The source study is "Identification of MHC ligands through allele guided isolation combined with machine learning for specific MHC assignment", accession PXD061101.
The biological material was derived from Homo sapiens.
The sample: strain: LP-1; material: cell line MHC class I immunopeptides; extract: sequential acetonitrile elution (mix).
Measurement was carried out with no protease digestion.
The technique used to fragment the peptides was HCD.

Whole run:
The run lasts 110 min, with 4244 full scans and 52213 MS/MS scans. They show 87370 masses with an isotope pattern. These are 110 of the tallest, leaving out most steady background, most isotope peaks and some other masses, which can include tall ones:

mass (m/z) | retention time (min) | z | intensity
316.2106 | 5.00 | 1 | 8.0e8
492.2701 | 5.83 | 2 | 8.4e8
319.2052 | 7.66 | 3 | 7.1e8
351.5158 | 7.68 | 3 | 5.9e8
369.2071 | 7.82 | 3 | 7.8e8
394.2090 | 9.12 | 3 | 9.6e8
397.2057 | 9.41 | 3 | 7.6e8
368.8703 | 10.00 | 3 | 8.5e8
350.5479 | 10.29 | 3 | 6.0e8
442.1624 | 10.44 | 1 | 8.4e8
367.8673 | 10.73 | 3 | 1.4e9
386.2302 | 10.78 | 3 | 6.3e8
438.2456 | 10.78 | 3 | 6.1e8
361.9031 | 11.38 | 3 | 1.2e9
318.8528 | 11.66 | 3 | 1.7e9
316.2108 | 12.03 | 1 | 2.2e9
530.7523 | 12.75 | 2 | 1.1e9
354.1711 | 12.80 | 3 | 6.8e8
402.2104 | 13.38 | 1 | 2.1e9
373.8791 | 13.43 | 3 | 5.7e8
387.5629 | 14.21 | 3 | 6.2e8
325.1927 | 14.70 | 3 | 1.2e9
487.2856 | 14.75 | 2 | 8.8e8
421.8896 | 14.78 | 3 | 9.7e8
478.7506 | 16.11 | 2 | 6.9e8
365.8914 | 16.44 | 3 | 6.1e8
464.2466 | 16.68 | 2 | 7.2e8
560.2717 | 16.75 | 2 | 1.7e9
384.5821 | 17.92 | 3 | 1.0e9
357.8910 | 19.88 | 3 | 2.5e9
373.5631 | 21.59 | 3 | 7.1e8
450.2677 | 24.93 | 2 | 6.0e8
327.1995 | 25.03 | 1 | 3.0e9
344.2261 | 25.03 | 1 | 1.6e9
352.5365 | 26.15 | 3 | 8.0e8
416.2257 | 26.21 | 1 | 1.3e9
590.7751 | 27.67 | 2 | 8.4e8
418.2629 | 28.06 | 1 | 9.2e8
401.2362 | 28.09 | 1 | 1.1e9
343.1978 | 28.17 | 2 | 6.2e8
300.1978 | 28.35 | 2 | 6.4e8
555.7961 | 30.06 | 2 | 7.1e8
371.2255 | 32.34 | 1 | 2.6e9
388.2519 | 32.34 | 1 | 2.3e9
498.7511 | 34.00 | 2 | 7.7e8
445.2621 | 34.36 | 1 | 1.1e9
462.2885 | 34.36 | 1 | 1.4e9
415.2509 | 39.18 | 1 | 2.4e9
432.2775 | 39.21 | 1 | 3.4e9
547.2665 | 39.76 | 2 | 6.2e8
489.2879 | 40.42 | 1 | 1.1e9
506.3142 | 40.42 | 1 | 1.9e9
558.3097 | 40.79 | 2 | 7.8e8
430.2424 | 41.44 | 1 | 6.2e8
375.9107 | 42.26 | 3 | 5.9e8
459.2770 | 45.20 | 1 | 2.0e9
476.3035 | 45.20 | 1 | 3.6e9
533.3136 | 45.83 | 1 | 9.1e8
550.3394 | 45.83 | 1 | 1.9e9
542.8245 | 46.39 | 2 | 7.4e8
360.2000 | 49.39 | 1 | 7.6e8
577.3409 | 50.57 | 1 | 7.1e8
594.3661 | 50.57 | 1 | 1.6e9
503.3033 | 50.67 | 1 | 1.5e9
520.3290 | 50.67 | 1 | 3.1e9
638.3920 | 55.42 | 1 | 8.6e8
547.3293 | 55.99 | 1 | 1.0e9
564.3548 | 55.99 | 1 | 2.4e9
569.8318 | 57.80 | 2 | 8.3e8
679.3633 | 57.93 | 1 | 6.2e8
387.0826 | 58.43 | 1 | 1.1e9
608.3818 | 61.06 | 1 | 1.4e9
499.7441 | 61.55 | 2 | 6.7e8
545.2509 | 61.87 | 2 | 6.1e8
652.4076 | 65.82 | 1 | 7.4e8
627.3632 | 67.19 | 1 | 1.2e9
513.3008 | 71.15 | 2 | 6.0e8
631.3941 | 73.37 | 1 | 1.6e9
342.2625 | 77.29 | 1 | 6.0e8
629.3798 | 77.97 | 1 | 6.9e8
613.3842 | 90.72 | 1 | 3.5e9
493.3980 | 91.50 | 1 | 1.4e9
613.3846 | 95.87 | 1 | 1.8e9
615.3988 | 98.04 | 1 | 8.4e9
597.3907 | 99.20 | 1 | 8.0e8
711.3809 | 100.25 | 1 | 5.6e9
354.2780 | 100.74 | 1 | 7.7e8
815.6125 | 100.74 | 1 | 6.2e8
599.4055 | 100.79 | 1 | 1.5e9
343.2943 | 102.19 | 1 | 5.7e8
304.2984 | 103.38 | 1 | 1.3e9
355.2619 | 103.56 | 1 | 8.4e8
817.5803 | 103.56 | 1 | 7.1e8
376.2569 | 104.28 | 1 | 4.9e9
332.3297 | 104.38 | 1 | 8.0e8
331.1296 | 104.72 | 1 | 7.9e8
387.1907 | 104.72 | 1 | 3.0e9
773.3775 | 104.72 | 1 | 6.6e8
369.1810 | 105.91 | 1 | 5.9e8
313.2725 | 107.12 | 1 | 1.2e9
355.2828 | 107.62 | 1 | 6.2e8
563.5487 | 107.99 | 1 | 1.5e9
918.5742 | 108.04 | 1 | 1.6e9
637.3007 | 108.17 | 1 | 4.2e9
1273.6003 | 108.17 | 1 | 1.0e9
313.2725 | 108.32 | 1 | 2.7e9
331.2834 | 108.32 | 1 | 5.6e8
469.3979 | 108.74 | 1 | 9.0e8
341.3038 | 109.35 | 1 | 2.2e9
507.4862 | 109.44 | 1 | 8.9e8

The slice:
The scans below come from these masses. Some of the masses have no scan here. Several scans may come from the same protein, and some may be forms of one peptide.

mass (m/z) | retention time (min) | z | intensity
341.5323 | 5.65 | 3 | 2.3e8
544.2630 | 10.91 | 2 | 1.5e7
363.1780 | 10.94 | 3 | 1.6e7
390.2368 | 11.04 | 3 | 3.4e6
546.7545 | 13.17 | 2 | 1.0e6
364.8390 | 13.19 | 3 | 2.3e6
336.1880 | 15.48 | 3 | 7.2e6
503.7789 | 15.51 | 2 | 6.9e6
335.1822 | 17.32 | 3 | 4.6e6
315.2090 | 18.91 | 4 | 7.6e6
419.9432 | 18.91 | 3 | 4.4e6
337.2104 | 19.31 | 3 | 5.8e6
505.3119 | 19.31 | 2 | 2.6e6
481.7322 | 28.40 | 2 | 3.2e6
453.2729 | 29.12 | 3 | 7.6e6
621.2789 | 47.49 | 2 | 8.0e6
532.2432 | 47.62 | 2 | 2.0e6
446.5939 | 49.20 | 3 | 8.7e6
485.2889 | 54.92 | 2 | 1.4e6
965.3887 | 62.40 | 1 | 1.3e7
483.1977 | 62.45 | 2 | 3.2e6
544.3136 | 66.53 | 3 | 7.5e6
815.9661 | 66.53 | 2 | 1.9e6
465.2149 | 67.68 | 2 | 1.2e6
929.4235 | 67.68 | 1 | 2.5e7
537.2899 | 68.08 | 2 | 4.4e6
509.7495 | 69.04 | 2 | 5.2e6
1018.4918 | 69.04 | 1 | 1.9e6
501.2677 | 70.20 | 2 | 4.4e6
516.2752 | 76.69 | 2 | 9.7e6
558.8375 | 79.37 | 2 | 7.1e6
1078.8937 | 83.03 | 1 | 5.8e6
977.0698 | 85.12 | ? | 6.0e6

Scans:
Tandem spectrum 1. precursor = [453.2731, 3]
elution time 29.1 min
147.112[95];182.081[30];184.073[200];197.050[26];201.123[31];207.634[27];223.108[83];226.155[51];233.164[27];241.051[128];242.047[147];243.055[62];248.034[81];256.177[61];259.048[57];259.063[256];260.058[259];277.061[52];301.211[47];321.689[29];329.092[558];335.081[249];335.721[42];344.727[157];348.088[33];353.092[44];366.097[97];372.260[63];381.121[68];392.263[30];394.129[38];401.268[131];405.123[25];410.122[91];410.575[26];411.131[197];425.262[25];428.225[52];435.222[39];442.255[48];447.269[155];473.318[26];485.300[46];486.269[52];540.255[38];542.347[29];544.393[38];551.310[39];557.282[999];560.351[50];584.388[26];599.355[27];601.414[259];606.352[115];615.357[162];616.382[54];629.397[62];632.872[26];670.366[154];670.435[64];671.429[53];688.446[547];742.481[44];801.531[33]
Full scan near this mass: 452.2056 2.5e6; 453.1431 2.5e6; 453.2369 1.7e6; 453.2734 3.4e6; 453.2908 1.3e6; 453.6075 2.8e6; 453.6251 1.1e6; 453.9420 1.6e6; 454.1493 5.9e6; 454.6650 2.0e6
Peak annotations: 147.112 [y1], 544.393 [y4], 601.414 [y5], 301.211 [y5^2+], 688.446 [y6], 344.727 [y6^2+], 801.531 [y7], 401.268 [y7^2+], 256.177 [b2], 442.255 [b3], 557.282 [b4], 670.366 [b5], 606.352 [b10^2+], 584.388 [y5-NH3], 670.435 [y6-H2O], 335.721 [y6-H2O^2+], 392.263 [y7-H2O^2+], 540.255 [b4-NH3], 447.269 [parent-H2O^3+], 201.123 [internal IS]
Putative peptide: RVWDISGLRKK
Confidence: 99%
Source protein: Coatomer subunit alpha (COPA, P53621)

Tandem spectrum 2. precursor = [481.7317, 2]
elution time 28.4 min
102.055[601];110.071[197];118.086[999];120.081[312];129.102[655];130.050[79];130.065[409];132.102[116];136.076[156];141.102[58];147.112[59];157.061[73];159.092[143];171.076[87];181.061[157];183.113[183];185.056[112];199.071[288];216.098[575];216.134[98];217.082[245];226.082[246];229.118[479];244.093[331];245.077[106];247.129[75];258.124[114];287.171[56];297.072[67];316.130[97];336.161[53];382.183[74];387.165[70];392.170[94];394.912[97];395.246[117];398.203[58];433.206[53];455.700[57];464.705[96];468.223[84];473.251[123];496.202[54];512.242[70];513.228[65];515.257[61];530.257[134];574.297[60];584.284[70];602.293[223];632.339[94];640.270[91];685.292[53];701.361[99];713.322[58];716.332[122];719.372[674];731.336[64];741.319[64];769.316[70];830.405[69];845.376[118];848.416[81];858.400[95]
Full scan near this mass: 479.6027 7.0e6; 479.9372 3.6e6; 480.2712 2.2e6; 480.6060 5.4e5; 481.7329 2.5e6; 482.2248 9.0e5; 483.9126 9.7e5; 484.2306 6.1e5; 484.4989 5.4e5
Peak annotations: 118.086 [y1], 247.129 [y2], 433.206 [y3], 632.339 [y5], 719.372 [y6], 848.416 [y7], 244.093 [b2], 530.257 [b5], 716.332 [b6], 845.376 [b7], 229.118 [y2-H2O], 701.361 [y6-H2O], 830.405 [y7-H2O], 226.082 [b2-H2O], 512.242 [b5-H2O], 513.228 [b5-NH3], 216.098 [a2], 199.071 [internal ES-H2O], 216.134 [internal SK], 217.082 [internal ES], 258.124 [internal AW], 287.171 [internal SKA], 316.130 [internal WE], 387.165 [internal AWE], 473.251 [internal SKAW], 515.257 [internal KAWE], 102.055 [imm. E], 159.092 [imm. W]
Putative peptide: NESKAWEV
Confidence: 99%
Source protein: Coatomer subunit alpha (COPA, P53621)

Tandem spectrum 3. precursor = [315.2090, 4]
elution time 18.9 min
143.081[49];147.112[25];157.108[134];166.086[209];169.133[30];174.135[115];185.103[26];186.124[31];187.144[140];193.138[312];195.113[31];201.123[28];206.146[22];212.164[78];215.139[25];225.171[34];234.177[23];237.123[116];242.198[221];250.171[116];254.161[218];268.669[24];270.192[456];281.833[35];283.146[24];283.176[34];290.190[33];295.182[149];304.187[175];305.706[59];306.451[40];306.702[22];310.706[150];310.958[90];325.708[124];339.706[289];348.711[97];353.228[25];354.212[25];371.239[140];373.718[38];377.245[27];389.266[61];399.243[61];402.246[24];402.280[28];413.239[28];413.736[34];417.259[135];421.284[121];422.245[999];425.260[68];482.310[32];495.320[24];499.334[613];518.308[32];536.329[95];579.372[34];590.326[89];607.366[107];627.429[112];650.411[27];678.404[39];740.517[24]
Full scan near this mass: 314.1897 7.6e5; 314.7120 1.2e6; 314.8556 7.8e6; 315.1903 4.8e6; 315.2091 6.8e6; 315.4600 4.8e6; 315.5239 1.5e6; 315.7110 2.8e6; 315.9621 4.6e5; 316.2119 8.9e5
Peak annotations: 147.112 [y1], 402.280 [y3], 499.334 [y4], 250.171 [y4^2+], 627.429 [y5], 740.517 [y6], 421.284 [y7^2+], 270.192 [b2], 417.259 [b3], 518.308 [b4], 371.239 [b9^3+], 482.310 [y4-NH3], 305.706 [y5-NH3^2+], 242.198 [a2], 389.266 [a3], 310.706 [parent-H2O^4+], 353.228 [internal PVR], 310.958 [parent-H2O^4+ 13C]
Putative peptide: RIFTLKPVRK
Confidence: 99%
Source protein: Nucleoporin SEH1 (SEH1L, Q96EE3)

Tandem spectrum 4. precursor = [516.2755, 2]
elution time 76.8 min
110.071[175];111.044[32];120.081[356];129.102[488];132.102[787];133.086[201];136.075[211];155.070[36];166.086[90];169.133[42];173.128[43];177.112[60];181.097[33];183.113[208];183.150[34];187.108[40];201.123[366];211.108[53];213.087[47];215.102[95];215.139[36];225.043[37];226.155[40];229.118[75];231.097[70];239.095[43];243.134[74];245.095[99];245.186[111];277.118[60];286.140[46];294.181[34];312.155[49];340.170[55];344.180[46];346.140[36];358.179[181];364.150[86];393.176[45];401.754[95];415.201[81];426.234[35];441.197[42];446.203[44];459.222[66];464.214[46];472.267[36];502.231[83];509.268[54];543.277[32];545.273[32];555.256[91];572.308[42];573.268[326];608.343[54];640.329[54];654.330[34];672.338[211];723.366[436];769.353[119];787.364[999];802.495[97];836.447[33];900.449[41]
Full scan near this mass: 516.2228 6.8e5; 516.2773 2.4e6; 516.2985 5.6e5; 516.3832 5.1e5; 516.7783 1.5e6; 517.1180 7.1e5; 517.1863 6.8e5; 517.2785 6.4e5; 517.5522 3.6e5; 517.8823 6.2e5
Peak annotations: 132.102 [y1], 245.186 [y2], 245.095 [b2], 358.179 [b3], 415.201 [b4], 502.231 [b5], 573.268 [b6], 672.338 [b7], 787.364 [b8], 900.449 [b9], 181.097 [b2-CH4SO], 294.181 [b3-CH4SO], 340.170 [b3-H2O], 509.268 [b6-CH4SO], 555.256 [b6-H2O], 608.343 [b7-CH4SO], 654.330 [b7-H2O], 723.366 [b8-CH4SO], 769.353 [b8-H2O], 836.447 [b9-CH4SO], 545.273 [a6], 187.108 [internal VD-CO], 201.123 [internal DI-CO], 215.102 [internal VD], 229.118 [internal DI], 286.140 [internal AVD], 426.234 [internal PLGSA]
Putative peptide: M[Oxidation]PLGSAVDIL
Confidence: 99%
Source protein: DNA replication licensing factor MCM3 (MCM3, P25205)

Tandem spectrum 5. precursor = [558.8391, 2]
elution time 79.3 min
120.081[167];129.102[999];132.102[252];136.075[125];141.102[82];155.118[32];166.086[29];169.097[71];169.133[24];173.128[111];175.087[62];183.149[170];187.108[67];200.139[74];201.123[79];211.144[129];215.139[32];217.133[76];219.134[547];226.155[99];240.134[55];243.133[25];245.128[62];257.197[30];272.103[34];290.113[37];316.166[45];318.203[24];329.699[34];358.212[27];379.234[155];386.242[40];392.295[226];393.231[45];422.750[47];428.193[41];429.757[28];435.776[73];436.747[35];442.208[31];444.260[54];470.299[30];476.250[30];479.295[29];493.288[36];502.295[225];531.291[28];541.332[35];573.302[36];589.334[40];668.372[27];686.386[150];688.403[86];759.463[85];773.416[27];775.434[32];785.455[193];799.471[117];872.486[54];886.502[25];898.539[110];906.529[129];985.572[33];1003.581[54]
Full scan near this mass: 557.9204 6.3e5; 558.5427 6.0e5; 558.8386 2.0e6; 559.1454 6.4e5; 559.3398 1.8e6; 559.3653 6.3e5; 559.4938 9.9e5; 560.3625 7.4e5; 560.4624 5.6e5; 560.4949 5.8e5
Peak annotations: 132.102 [y1], 219.134 [y2], 318.203 [y3], 759.463 [y7], 906.529 [y8], 1003.581 [y9], 502.295 [y9^2+], 211.144 [b2], 358.212 [b3], 686.386 [b6], 799.471 [b7], 898.539 [b8], 985.572 [b9], 493.288 [b9^2+], 201.123 [y2-H2O], 668.372 [b6-H2O], 183.149 [a2], 316.166 [internal PFA], 444.260 [internal PFAK], 470.299 [internal KEIV], 476.250 [internal FAKE], 573.302 [internal PFAKE], 120.081 [imm. F]
Putative peptide: LPFAKEIVSL
Confidence: 99%
Source protein: Pre-mRNA cleavage complex 2 protein Pcf11 (PCF11, O94913)

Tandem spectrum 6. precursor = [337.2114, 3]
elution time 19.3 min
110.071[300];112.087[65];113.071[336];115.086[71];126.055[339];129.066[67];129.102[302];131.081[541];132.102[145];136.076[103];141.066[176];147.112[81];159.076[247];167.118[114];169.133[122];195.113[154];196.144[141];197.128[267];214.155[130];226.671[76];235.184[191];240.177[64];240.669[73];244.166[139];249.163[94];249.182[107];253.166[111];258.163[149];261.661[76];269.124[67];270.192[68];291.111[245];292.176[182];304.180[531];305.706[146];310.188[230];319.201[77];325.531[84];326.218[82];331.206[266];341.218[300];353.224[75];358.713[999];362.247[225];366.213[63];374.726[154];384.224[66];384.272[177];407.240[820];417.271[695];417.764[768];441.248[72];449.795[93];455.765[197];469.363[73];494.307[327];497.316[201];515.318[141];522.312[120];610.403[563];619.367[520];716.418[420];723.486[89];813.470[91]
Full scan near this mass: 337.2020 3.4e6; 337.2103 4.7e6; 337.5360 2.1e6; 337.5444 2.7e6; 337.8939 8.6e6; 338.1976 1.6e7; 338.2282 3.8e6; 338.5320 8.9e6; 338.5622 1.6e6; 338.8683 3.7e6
Peak annotations: 147.112 [y1], 244.166 [y2], 341.218 [y3], 497.316 [y4], 249.163 [y4^2+], 610.403 [y5], 305.706 [y5^2+], 723.486 [y6], 362.247 [y6^2+], 159.076 [b2], 129.102 [y1-H2O], 417.764 [y7-NH3^2+], 141.066 [b2-H2O], 269.124 [b3-H2O], 374.726 [b7-H2O^2+], 131.081 [a2], 331.206 [parent-H2O^3+], 112.087 [imm. R-NH3]
Putative peptide: GTQILRPPK
Confidence: 99%
Source protein: Mediator of DNA damage checkpoint protein 1 (MDC1, Q14676)
Likely interfering peptide: VPPPPHRPL, 3+, precursor 337.20. Ions: 132.102 [y1], 197.128 [b2], 522.312 [y4], 619.367 [y5], 716.418 [y6], 813.470 [y7]

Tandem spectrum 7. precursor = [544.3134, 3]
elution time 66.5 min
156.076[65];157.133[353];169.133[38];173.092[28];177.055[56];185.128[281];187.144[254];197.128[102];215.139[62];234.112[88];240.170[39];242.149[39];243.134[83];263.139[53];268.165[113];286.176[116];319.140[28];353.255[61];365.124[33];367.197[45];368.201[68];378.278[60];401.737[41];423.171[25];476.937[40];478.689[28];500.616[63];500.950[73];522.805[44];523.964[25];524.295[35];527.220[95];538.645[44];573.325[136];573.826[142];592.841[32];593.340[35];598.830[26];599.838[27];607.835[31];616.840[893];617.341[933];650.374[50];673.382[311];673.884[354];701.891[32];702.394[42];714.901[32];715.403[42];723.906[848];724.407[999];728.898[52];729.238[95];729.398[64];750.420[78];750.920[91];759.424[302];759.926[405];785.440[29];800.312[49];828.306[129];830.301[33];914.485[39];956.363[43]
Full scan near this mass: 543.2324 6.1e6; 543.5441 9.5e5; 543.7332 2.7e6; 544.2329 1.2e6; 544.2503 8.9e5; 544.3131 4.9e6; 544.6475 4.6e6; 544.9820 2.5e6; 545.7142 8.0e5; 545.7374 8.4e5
Peak annotations: 263.139 [y2], 401.737 [y7^2+], 522.805 [y9^2+], 573.325 [y10^2+], 616.840 [y11^2+], 673.382 [y12^2+], 723.906 [y13^2+], 759.424 [y14^2+], 185.128 [b2], 286.176 [b3], 785.440 [y7-NH3], 914.485 [y8-NH3], 607.835 [y11-H2O^2+], 714.901 [y13-H2O^2+], 750.420 [y14-H2O^2+], 268.165 [b3-H2O], 157.133 [a2], 173.092 [internal AT], 187.144 [internal TI-CO], 197.128 [internal TI-H2O], 215.139 [internal TI], 243.134 [internal LE], 573.826 [y10^2+ 13C], 617.341 [y11^2+ 13C], 673.884 [y12^2+ 13C], 715.403 [y13-H2O^2+ 13C], 724.407 [y13^2+ 13C], 750.920 [y14-H2O^2+ 13C], 759.926 [y14^2+ 13C]
Putative peptide: LATISTLEAVRGRPF
Confidence: 99%
Source protein: Protein CREG1 (CREG1, O75629)

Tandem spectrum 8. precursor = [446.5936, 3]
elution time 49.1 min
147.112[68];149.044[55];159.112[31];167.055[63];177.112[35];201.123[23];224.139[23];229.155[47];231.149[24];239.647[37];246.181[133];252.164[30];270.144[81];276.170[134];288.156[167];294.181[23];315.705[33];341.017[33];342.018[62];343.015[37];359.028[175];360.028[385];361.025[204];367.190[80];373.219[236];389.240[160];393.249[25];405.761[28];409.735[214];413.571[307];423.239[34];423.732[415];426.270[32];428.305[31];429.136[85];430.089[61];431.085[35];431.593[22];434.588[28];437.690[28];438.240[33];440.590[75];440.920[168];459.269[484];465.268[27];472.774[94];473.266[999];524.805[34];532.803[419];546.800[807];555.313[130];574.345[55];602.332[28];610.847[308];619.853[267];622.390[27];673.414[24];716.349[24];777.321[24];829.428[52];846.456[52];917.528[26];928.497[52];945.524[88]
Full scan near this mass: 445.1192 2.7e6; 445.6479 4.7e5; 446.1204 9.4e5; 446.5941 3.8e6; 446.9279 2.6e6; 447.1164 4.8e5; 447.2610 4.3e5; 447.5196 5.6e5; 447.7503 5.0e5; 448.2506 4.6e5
Peak annotations: 246.181 [y2], 393.249 [y3], 288.156 [b4^2+], 367.190 [b6^2+], 846.456 [b7], 423.732 [b7^2+], 945.524 [b8], 473.266 [b8^2+], 546.800 [b9^2+], 610.847 [b10^2+], 229.155 [y2-NH3], 716.349 [b6-NH3], 829.428 [b7-NH3], 928.497 [b8-NH3], 602.332 [b10-NH3^2+], 917.528 [a8], 440.590 [parent-H2O^3+], 440.920 [parent-NH3^3+], 201.123 [internal SL], 276.170 [internal FK]
Putative peptide: RFRDASLVFKV
Confidence: 99%
Source protein: ATP-binding cassette sub-family E member 1 (ABCE1, P61221)

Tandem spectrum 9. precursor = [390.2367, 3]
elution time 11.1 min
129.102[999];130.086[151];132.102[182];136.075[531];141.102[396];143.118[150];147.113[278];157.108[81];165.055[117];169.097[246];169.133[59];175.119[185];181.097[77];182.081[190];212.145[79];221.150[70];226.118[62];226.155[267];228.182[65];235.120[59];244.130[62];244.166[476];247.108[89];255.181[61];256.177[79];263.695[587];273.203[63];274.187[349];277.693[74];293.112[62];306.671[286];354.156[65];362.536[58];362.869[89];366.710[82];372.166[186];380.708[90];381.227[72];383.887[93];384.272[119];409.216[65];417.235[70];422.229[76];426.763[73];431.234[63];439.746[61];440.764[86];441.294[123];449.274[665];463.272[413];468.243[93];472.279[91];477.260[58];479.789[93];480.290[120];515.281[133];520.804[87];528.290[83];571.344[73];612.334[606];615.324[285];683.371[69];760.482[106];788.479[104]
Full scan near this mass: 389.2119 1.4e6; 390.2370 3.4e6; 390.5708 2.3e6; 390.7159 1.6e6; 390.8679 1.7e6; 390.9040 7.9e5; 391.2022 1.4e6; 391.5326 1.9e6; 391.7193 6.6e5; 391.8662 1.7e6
Peak annotations: 147.113 [y1], 244.166 [y2], 381.227 [y3], 528.290 [y4], 615.324 [y5], 256.177 [b2], 384.272 [b3], 441.294 [b4], 221.150 [b4^2+], 277.693 [b5^2+], 788.479 [b7], 463.272 [b8^2+], 129.102 [y1-H2O], 130.086 [y1-NH3], 226.155 [y2-H2O], 212.145 [b4-H2O^2+], 228.182 [a2], 760.482 [a7], 354.156 [internal SFH-H2O], 372.166 [internal SFH]
Putative peptide: RVKGLSFHPK
Confidence: 99%
Source protein: Coatomer subunit alpha (COPA, P53621)

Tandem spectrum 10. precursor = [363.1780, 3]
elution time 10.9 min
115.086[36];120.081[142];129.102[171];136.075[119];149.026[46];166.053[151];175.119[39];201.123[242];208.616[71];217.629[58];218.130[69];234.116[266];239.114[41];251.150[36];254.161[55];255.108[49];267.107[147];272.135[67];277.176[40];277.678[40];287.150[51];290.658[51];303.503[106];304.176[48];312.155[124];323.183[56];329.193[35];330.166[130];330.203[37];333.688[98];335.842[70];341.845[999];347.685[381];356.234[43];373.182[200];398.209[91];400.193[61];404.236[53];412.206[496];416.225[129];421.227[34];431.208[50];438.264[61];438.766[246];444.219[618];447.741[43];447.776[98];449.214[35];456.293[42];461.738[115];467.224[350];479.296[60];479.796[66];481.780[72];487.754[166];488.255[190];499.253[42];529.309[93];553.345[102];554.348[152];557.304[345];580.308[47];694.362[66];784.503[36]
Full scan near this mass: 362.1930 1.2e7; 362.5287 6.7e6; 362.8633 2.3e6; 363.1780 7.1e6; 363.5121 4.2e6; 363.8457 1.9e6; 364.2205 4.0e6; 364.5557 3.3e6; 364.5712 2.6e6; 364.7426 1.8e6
Peak annotations: 166.053 [y1], 272.135 [b2], 373.182 [b3], 444.219 [b4], 557.304 [b5], 694.362 [b6], 347.685 [b6^2+], 412.206 [b7^2+], 461.738 [b8^2+], 201.123 [y2-CH4SO], 330.166 [y3-CH4SO], 467.224 [y4-CH4SO], 580.308 [y5-CH4SO], 255.108 [b2-NH3], 416.225 [a4], 529.309 [a5], 341.845 [parent-CH4SO^3+], 329.193 [internal RTA]
Putative peptide: DRTAIHEVM[Oxidation]
Confidence: 99%
Source protein: DNA replication licensing factor MCM3 (MCM3, P25205) (or a close relative)

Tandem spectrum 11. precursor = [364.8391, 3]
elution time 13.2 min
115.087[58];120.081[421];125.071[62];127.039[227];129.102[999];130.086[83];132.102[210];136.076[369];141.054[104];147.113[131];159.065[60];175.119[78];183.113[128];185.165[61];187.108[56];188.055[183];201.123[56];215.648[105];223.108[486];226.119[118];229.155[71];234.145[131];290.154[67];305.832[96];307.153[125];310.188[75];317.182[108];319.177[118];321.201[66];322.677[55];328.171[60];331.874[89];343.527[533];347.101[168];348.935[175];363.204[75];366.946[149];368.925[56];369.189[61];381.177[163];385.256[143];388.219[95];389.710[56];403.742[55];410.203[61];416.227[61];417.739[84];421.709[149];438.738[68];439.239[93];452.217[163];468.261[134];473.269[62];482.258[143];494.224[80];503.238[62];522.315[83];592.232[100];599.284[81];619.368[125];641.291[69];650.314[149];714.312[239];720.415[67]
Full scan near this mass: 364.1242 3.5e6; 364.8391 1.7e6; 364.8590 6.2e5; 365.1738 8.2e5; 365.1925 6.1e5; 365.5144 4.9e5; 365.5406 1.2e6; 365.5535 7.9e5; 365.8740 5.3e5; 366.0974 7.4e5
Peak annotations: 147.113 [y1], 234.145 [y2], 381.177 [y3], 452.217 [y4], 599.284 [y5], 714.312 [y6], 421.709 [y7^2+], 503.238 [y8^2+], 494.224 [b4], 641.291 [b5], 129.102 [y1-H2O], 130.086 [y1-NH3], 317.182 [y3-CH4SO], 388.219 [y4-CH4SO], 650.314 [y6-CH4SO], 389.710 [y7-CH4SO^2+], 223.108 [a2], 120.081 [imm. F], 136.076 [imm. Y]
Putative peptide: SYKDFAM[Oxidation]SK
Confidence: 99%
Source protein: Heterogeneous nuclear ribonucleoprotein L-like (HNRNPLL, Q8WVV9)

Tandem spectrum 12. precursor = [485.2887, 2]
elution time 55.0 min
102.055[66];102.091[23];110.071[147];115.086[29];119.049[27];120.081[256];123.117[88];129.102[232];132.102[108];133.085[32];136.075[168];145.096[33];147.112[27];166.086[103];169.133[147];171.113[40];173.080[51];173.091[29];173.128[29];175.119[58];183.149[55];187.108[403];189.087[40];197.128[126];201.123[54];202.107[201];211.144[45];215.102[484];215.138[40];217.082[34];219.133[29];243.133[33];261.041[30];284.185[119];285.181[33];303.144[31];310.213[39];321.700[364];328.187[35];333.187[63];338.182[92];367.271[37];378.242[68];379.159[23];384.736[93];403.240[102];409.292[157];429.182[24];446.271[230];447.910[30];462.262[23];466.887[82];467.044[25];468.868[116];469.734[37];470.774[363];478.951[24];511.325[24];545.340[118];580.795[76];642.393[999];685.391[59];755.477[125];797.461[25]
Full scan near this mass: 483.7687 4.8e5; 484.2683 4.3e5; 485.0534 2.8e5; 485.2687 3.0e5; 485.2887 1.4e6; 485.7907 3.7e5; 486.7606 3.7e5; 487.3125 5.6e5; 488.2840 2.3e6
Peak annotations: 175.119 [y1], 333.187 [y3], 446.271 [y4], 545.340 [y5], 642.393 [y6], 321.700 [y6^2+], 755.477 [y7], 378.242 [y7^2+], 215.102 [b2], 328.187 [b3], 187.108 [a2], 169.133 [internal PV-CO], 183.149 [internal LP-CO], 197.128 [internal PV], 211.144 [internal LP], 215.138 [internal IT], 310.213 [internal VLP]
Putative peptide: DVLPVITGR
Confidence: 99%
Source protein: Inositol polyphosphate 4-phosphatase type II (INPP4B, O15327)

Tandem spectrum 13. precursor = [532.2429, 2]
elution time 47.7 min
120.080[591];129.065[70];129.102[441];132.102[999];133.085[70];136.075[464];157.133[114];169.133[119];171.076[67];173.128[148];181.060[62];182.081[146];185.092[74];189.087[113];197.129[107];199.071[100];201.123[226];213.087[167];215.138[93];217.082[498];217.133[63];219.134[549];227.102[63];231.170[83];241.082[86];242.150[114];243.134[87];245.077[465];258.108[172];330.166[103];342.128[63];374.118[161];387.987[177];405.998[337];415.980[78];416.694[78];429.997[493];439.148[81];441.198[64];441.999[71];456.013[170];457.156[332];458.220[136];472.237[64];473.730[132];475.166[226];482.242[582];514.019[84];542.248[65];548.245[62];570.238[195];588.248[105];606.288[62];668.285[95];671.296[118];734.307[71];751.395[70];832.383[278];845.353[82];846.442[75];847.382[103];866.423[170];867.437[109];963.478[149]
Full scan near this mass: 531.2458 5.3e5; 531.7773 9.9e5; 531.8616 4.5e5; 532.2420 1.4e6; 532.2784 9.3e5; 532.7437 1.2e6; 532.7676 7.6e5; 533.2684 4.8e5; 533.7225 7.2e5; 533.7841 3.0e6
Peak annotations: 132.102 [y1], 219.134 [y2], 245.077 [b2], 374.118 [b3], 475.166 [b4], 588.248 [b5], 845.353 [b7], 201.123 [y2-H2O], 330.166 [y3-H2O], 458.220 [y4-H2O], 457.156 [b4-H2O], 570.238 [b5-H2O], 217.082 [a2], 472.237 [internal ETLQ]
Putative peptide: DEETLQESL
Confidence: 99%
Source protein: Fanconi anemia group F protein (FANCF, Q9NPI8)

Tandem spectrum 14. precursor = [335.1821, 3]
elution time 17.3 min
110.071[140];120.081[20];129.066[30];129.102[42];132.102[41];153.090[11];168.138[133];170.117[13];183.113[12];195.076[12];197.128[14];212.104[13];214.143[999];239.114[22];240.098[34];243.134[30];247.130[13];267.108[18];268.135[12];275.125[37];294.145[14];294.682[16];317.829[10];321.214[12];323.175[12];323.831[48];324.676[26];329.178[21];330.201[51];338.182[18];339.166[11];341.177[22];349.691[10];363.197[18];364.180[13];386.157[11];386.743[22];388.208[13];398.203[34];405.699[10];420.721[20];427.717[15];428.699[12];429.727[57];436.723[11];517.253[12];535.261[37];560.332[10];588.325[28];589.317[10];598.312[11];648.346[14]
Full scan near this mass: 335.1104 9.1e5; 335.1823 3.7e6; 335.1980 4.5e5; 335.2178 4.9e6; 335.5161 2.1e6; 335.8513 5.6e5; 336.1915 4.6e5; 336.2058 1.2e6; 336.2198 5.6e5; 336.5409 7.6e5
Peak annotations: 132.102 [y1], 398.203 [y3], 535.261 [y4], 268.135 [y4^2+], 648.346 [y5], 324.676 [y5^2+], 436.723 [b7^2+], 243.134 [y2-H2O], 517.253 [y4-H2O], 429.727 [y7-NH3^2+], 239.114 [b2-H2O], 240.098 [b2-NH3], 338.182 [b3-H2O], 339.166 [b3-NH3], 588.325 [b5-H2O], 363.197 [b6-H2O^2+], 427.717 [b7-H2O^2+], 329.178 [parent-H2O^3+], 388.208 [internal LHH], 110.071 [imm. H]
Putative peptide: QQVLHHEL
Confidence: 98%
Source protein: Protein argonaute-2 (AGO2, Q9UKV8)

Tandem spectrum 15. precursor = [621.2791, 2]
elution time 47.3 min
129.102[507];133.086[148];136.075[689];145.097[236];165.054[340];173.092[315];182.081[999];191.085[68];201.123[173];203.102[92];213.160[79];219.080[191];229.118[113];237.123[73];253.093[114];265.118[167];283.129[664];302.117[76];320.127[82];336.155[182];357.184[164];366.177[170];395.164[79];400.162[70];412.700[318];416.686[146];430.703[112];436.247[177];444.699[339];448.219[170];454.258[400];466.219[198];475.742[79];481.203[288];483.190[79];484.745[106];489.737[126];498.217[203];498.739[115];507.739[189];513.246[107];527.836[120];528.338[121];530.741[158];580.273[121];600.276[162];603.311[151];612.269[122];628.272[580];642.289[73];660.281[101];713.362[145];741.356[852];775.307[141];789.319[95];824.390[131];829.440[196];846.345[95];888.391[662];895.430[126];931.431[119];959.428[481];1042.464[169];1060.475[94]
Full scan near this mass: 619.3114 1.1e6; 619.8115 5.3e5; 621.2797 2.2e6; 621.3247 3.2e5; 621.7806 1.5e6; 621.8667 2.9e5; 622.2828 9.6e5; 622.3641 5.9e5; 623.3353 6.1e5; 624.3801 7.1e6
Peak annotations: 182.081 [y1], 283.129 [y2], 229.118 [b2], 366.177 [b3], 481.203 [b4], 628.272 [b5], 741.356 [b6], 888.391 [b7], 444.699 [b7^2+], 959.428 [b8], 1060.475 [b9], 530.741 [b9^2+], 265.118 [y2-H2O], 336.155 [y3-H2O], 483.190 [y4-H2O], 498.217 [y8-H2O^2+], 824.390 [b7-CH4SO], 895.430 [b8-CH4SO], 1042.464 [b9-H2O], 201.123 [a2], 600.276 [a5], 713.362 [a6], 931.431 [a8], 612.269 [parent-H2O^2+], 145.097 [internal AT-CO], 173.092 [internal AT], 191.085 [internal M[Oxidation]A-CO], 219.080 [internal M[Oxidation]A], 253.093 [internal HD], 302.117 [internal M[Oxidation]AT-H2O], 320.127 [internal M[Oxidation]AT], 400.162 [internal HDF], 513.246 [internal HDFI], 136.075 [imm. Y]
Putative peptide: VEHDFIM[Oxidation]ATY
Confidence: 99%
Source protein: ATP-binding cassette sub-family E member 1 (ABCE1, P61221)

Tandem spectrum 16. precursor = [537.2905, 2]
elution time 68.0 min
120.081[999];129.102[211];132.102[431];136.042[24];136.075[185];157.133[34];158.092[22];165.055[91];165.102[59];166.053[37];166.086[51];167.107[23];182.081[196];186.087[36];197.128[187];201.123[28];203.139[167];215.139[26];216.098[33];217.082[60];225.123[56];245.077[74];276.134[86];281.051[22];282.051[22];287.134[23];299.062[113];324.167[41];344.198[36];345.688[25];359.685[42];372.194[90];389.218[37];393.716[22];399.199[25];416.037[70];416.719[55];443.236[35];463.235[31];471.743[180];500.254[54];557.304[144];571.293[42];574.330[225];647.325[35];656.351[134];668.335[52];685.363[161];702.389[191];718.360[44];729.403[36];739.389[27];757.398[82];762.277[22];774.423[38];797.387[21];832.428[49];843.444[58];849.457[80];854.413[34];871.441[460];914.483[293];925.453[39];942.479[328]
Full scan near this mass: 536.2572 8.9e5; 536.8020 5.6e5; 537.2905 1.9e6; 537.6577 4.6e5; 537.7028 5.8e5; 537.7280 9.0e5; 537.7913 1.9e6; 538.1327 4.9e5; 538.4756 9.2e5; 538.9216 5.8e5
Peak annotations: 132.102 [y1], 203.139 [y2], 574.330 [y5], 702.389 [y6], 849.457 [y7], 225.123 [b2], 372.194 [b3], 500.254 [b4], 656.351 [b5], 757.398 [b6], 871.441 [b7], 942.479 [b8], 471.743 [b8^2+], 557.304 [y5-NH3], 685.363 [y6-NH3], 832.428 [y7-NH3], 416.719 [y7-NH3^2+], 739.389 [b6-H2O], 854.413 [b7-NH3], 925.453 [b8-NH3], 463.235 [b8-NH3^2+], 197.128 [a2], 344.198 [a3], 729.403 [a6], 843.444 [a7], 914.483 [a8], 158.092 [internal NA-CO], 186.087 [internal NA], 216.098 [internal TN], 276.134 [internal FQ], 287.134 [internal TNA], 389.218 [internal LFQ], 443.236 [internal RTNA], 120.081 [imm. F]
Putative peptide: [Gln->pyro-Glu]-QLFQRTNAL
Confidence: 99%
Source protein: Pumilio homolog 2 (PUM2, Q8TB72)

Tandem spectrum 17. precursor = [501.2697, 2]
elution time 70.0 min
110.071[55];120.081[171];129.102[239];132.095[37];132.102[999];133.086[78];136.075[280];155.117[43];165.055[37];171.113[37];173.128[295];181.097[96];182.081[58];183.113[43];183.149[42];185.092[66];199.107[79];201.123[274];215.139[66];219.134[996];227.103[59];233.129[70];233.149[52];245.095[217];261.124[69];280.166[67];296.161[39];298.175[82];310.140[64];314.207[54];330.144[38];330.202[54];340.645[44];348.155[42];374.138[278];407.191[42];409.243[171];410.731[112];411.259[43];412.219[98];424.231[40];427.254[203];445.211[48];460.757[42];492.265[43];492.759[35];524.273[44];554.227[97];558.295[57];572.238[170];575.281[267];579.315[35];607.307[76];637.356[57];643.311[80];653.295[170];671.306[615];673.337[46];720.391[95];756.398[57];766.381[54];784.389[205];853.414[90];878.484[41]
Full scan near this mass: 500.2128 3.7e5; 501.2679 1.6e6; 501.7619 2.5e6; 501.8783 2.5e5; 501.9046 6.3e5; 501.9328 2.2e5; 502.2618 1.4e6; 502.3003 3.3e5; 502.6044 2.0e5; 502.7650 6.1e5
Peak annotations: 132.102 [y1], 233.149 [y2], 330.202 [y3], 427.254 [y4], 261.124 [b2], 348.155 [b3], 575.281 [b5], 215.139 [y2-H2O], 409.243 [y4-H2O], 524.273 [y5-NH3], 637.356 [y6-NH3], 330.144 [b3-H2O], 853.414 [b8-NH3], 233.129 [a2], 492.265 [parent-H2O^2+], 492.759 [parent-NH3^2+], 280.166 [internal PSI-H2O], 296.161 [internal PPT], 298.175 [internal PSI], 412.219 [internal PSIN], 136.075 [imm. Y]
Putative peptide: YPSINPPTL
Confidence: 90%

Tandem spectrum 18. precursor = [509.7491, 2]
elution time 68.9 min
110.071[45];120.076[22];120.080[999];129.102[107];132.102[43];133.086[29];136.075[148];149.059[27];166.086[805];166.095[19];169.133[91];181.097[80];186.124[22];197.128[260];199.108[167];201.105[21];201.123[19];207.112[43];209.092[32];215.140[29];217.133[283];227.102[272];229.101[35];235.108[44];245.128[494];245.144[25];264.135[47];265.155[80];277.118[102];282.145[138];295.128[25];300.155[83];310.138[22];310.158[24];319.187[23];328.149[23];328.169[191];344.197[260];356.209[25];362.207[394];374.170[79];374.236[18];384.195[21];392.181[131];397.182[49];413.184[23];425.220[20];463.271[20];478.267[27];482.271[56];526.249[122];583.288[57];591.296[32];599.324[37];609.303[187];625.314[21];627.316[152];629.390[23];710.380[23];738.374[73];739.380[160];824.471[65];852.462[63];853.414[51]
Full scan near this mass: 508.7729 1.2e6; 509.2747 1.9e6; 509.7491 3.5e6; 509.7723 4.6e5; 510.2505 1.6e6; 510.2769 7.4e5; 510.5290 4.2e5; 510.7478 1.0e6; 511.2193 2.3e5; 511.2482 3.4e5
Peak annotations: 166.086 [y1], 295.128 [y2], 392.181 [y3], 229.101 [b2], 328.169 [b3], 425.220 [b4], 627.316 [b6], 853.414 [b8], 277.118 [y2-H2O], 374.170 [y3-H2O], 310.158 [b3-H2O], 609.303 [b6-H2O], 201.105 [a2], 599.324 [a6], 282.145 [internal PTT-H2O], 300.155 [internal PTT], 310.138 [internal TPE-H2O], 328.149 [internal TPE], 526.249 [internal PTTPE], 120.080 [imm. F]
Putative peptide: MPVPTTPEF
Confidence: 99%
Source protein: Mediator of DNA damage checkpoint protein 1 (MDC1, Q14676)

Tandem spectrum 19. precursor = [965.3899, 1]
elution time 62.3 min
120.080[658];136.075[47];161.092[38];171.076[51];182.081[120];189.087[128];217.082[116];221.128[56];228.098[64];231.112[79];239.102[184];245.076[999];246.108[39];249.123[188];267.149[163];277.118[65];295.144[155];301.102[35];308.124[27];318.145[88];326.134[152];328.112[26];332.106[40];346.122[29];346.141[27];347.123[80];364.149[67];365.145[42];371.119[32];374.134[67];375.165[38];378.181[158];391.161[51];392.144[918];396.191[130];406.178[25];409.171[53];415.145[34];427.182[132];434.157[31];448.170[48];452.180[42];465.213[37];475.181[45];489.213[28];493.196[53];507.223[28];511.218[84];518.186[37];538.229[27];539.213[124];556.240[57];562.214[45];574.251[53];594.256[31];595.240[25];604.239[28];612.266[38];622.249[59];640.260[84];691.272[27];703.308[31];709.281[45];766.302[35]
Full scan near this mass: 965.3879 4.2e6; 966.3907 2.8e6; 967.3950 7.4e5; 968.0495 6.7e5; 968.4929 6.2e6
Peak annotations: 182.081 [y1], 239.102 [y2], 326.134 [y3], 427.182 [y4], 574.251 [y5], 245.076 [b2], 392.144 [b3], 539.213 [b4], 640.260 [b5], 308.124 [y3-H2O], 409.171 [y4-H2O], 556.240 [y5-H2O], 703.308 [y6-H2O], 622.249 [b5-H2O], 709.281 [b6-H2O], 766.302 [b7-H2O], 217.082 [a2], 364.149 [a3], 511.218 [a4], 612.266 [a5], 161.092 [internal TS-CO], 171.076 [internal TS-H2O], 189.087 [internal TS], 221.128 [internal FT-CO], 228.098 [internal TSG-H2O], 231.112 [internal FT-H2O], 246.108 [internal TSG], 249.123 [internal FT], 267.149 [internal FF-CO], 277.118 [internal EF], 295.144 [internal FF], 378.181 [internal FFT-H2O], 396.191 [internal FFT], 120.080 [imm. F], 136.075 [imm. Y]
Putative peptide: DEFFTSGY
Confidence: 99%
Source protein: Serine/threonine-protein kinase PLK1 (PLK1, P53350)

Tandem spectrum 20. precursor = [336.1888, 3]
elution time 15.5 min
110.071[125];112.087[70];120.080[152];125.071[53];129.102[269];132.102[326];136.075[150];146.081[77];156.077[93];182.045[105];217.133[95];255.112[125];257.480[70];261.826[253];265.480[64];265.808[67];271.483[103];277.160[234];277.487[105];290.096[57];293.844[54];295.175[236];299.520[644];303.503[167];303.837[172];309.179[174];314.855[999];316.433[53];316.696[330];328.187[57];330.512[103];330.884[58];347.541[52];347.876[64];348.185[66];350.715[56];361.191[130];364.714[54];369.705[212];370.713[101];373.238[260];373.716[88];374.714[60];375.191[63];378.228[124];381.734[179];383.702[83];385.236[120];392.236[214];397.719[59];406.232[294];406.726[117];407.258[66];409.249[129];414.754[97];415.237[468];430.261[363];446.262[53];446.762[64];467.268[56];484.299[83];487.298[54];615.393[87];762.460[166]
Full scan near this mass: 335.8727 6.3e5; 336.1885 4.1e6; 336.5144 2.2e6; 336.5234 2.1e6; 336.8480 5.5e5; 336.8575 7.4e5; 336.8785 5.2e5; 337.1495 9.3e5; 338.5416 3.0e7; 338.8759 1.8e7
Peak annotations: 132.102 [y1], 487.298 [y4], 615.393 [y5], 762.460 [y6], 381.734 [y6^2+], 430.261 [y7^2+], 314.855 [parent-CH4SO^3+], 330.512 [parent-NH3^3+], 112.087 [imm. R-NH3], 120.080 [imm. F]
Putative peptide: M[Oxidation]PFKRQAL
Confidence: 90%
Source protein: Heterogeneous nuclear ribonucleoprotein L-like (HNRNPLL, Q8WVV9)

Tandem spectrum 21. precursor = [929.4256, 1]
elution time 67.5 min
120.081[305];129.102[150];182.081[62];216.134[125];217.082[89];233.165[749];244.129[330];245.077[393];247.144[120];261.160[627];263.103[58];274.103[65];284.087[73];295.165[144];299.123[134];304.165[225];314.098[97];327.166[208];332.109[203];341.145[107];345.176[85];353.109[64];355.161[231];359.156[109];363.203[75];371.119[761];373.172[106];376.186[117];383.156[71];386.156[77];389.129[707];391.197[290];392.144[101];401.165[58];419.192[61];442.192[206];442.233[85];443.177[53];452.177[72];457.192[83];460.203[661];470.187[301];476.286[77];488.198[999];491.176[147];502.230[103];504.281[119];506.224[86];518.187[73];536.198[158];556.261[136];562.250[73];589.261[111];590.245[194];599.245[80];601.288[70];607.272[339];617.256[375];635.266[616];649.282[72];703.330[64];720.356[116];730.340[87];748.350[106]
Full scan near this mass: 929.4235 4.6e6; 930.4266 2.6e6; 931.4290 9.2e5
Peak annotations: 182.081 [y1], 295.165 [y2], 442.233 [y3], 245.077 [b2], 332.109 [b3], 389.129 [b4], 488.198 [b5], 635.266 [b6], 748.350 [b7], 371.119 [b4-H2O], 470.187 [b5-H2O], 617.256 [b6-H2O], 730.340 [b7-H2O], 217.082 [a2], 460.203 [a5], 607.272 [a6], 720.356 [a7], 233.165 [internal FI-CO], 244.129 [internal SGV], 247.144 [internal VF], 261.160 [internal FI], 274.103 [internal ESG], 304.165 [internal GVF], 373.172 [internal ESGV], 391.197 [internal SGVF], 120.081 [imm. F]
Putative peptide: DESGVFIY
Confidence: 99%
Source protein: Coatomer subunit alpha (COPA, P53621)

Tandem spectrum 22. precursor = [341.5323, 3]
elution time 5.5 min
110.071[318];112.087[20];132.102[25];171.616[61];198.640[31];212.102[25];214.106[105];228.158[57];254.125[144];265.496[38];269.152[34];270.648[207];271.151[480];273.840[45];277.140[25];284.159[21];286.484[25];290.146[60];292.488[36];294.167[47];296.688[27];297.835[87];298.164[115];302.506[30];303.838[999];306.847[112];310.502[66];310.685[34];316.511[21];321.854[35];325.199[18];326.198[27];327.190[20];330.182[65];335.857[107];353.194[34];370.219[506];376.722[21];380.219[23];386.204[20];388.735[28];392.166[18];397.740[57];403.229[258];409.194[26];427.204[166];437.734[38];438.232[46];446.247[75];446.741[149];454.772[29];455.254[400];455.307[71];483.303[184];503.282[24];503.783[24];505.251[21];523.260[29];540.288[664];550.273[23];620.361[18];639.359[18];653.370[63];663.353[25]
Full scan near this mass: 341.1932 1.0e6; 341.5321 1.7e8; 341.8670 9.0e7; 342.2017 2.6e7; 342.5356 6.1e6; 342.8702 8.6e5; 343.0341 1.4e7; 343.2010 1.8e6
Peak annotations: 132.102 [y1], 403.229 [y3], 540.288 [y4], 270.648 [y4^2+], 653.370 [y5], 327.190 [y5^2+], 376.722 [y6^2+], 454.772 [y7^2+], 271.151 [b2], 370.219 [b3], 483.303 [b4], 620.361 [b5], 310.685 [b5^2+], 388.735 [b6^2+], 446.247 [b7^2+], 386.204 [y3-NH3], 523.260 [y4-NH3], 254.125 [b2-NH3], 353.194 [b3-NH3], 380.219 [b6-NH3^2+], 437.734 [b7-NH3^2+], 455.307 [a4], 335.857 [parent-NH3^3+], 294.167 [internal HR], 409.194 [internal HRD], 110.071 [imm. H], 112.087 [imm. R-NH3]
Putative peptide: NRVIHRDL
Confidence: 50%
Close rivals: RNVLHRDL 50%
More than one sequence is compatible with the scan.
Source protein: Serine/threonine-protein kinase PLK1 (PLK1, P53350), if the peptide is right

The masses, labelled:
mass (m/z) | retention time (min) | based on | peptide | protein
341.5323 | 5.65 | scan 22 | NRVIHRDL (uncertain) | PLK1, if the peptide is right
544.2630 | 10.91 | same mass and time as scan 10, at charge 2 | DRTAIHEVM[Oxidation] | MCM3 (or a close relative)
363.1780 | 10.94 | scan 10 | DRTAIHEVM[Oxidation] | MCM3 (or a close relative)
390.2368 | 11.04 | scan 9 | RVKGLSFHPK | COPA
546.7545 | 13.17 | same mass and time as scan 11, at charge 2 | SYKDFAM[Oxidation]SK | HNRNPLL
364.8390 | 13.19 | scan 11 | SYKDFAM[Oxidation]SK | HNRNPLL
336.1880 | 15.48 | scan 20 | M[Oxidation]PFKRQAL | HNRNPLL
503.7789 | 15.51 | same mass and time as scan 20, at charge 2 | M[Oxidation]PFKRQAL | HNRNPLL
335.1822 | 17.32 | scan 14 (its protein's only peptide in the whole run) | QQVLHHEL | AGO2 (rests on one peptide)
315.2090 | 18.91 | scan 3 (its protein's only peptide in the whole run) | RIFTLKPVRK | SEH1L (rests on one peptide)
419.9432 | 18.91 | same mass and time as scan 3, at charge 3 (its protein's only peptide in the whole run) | RIFTLKPVRK | SEH1L (rests on one peptide)
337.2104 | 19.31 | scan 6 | GTQILRPPK | MDC1
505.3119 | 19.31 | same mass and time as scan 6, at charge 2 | GTQILRPPK | MDC1
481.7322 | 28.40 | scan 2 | NESKAWEV | COPA
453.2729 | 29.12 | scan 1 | RVWDISGLRKK | COPA
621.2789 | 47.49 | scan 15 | VEHDFIM[Oxidation]ATY | ABCE1
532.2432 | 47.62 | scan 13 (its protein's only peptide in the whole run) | DEETLQESL | FANCF (rests on one peptide)
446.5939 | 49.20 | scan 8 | RFRDASLVFKV | ABCE1
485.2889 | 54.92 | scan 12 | DVLPVITGR | INPP4B
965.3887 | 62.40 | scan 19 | DEFFTSGY | PLK1
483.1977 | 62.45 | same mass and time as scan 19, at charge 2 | DEFFTSGY | PLK1
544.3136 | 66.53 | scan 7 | LATISTLEAVRGRPF | CREG1
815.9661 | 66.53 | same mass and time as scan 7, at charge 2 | LATISTLEAVRGRPF | CREG1
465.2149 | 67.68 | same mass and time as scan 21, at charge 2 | DESGVFIY | COPA
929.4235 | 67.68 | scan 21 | DESGVFIY | COPA
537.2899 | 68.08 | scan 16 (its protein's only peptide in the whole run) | [Gln->pyro-Glu]-QLFQRTNAL | PUM2 (rests on one peptide)
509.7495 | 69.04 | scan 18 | MPVPTTPEF | MDC1
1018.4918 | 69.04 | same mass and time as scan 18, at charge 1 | MPVPTTPEF | MDC1
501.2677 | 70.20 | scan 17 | YPSINPPTL | -
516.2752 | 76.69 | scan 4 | M[Oxidation]PLGSAVDIL | MCM3
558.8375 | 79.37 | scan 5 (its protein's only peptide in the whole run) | LPFAKEIVSL | PCF11 (rests on one peptide)
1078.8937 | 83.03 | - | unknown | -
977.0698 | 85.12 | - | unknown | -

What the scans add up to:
- Scans 1, 2, 9 and 21: 4 peptides of Coatomer subunit alpha (COPA, P53621). These scans cover residues 11-20, 160-170, 235-242 and 536-543 of its 1224 residues.
- Scans 4 and 10: 2 peptides of DNA replication licensing factor MCM3 (MCM3, P25205). These scans cover residues 418-426 and 518-527 of its 808 residues. 1 of the peptides could also come from a close relative.
- Scans 6 and 18: 2 peptides of Mediator of DNA damage checkpoint protein 1 (MDC1, Q14676). These scans cover residues 97-105 and 1692-1700 of its 2089 residues.
- Scans 8 and 15: 2 peptides of ATP-binding cassette sub-family E member 1 (ABCE1, P61221). These scans cover residues 323-333 and 518-527 of its 599 residues.
- Scans 11 and 20: 2 peptides of Heterogeneous nuclear ribonucleoprotein L-like (HNRNPLL, Q8WVV9). These scans cover residues 108-115 and 426-434 of its 542 residues.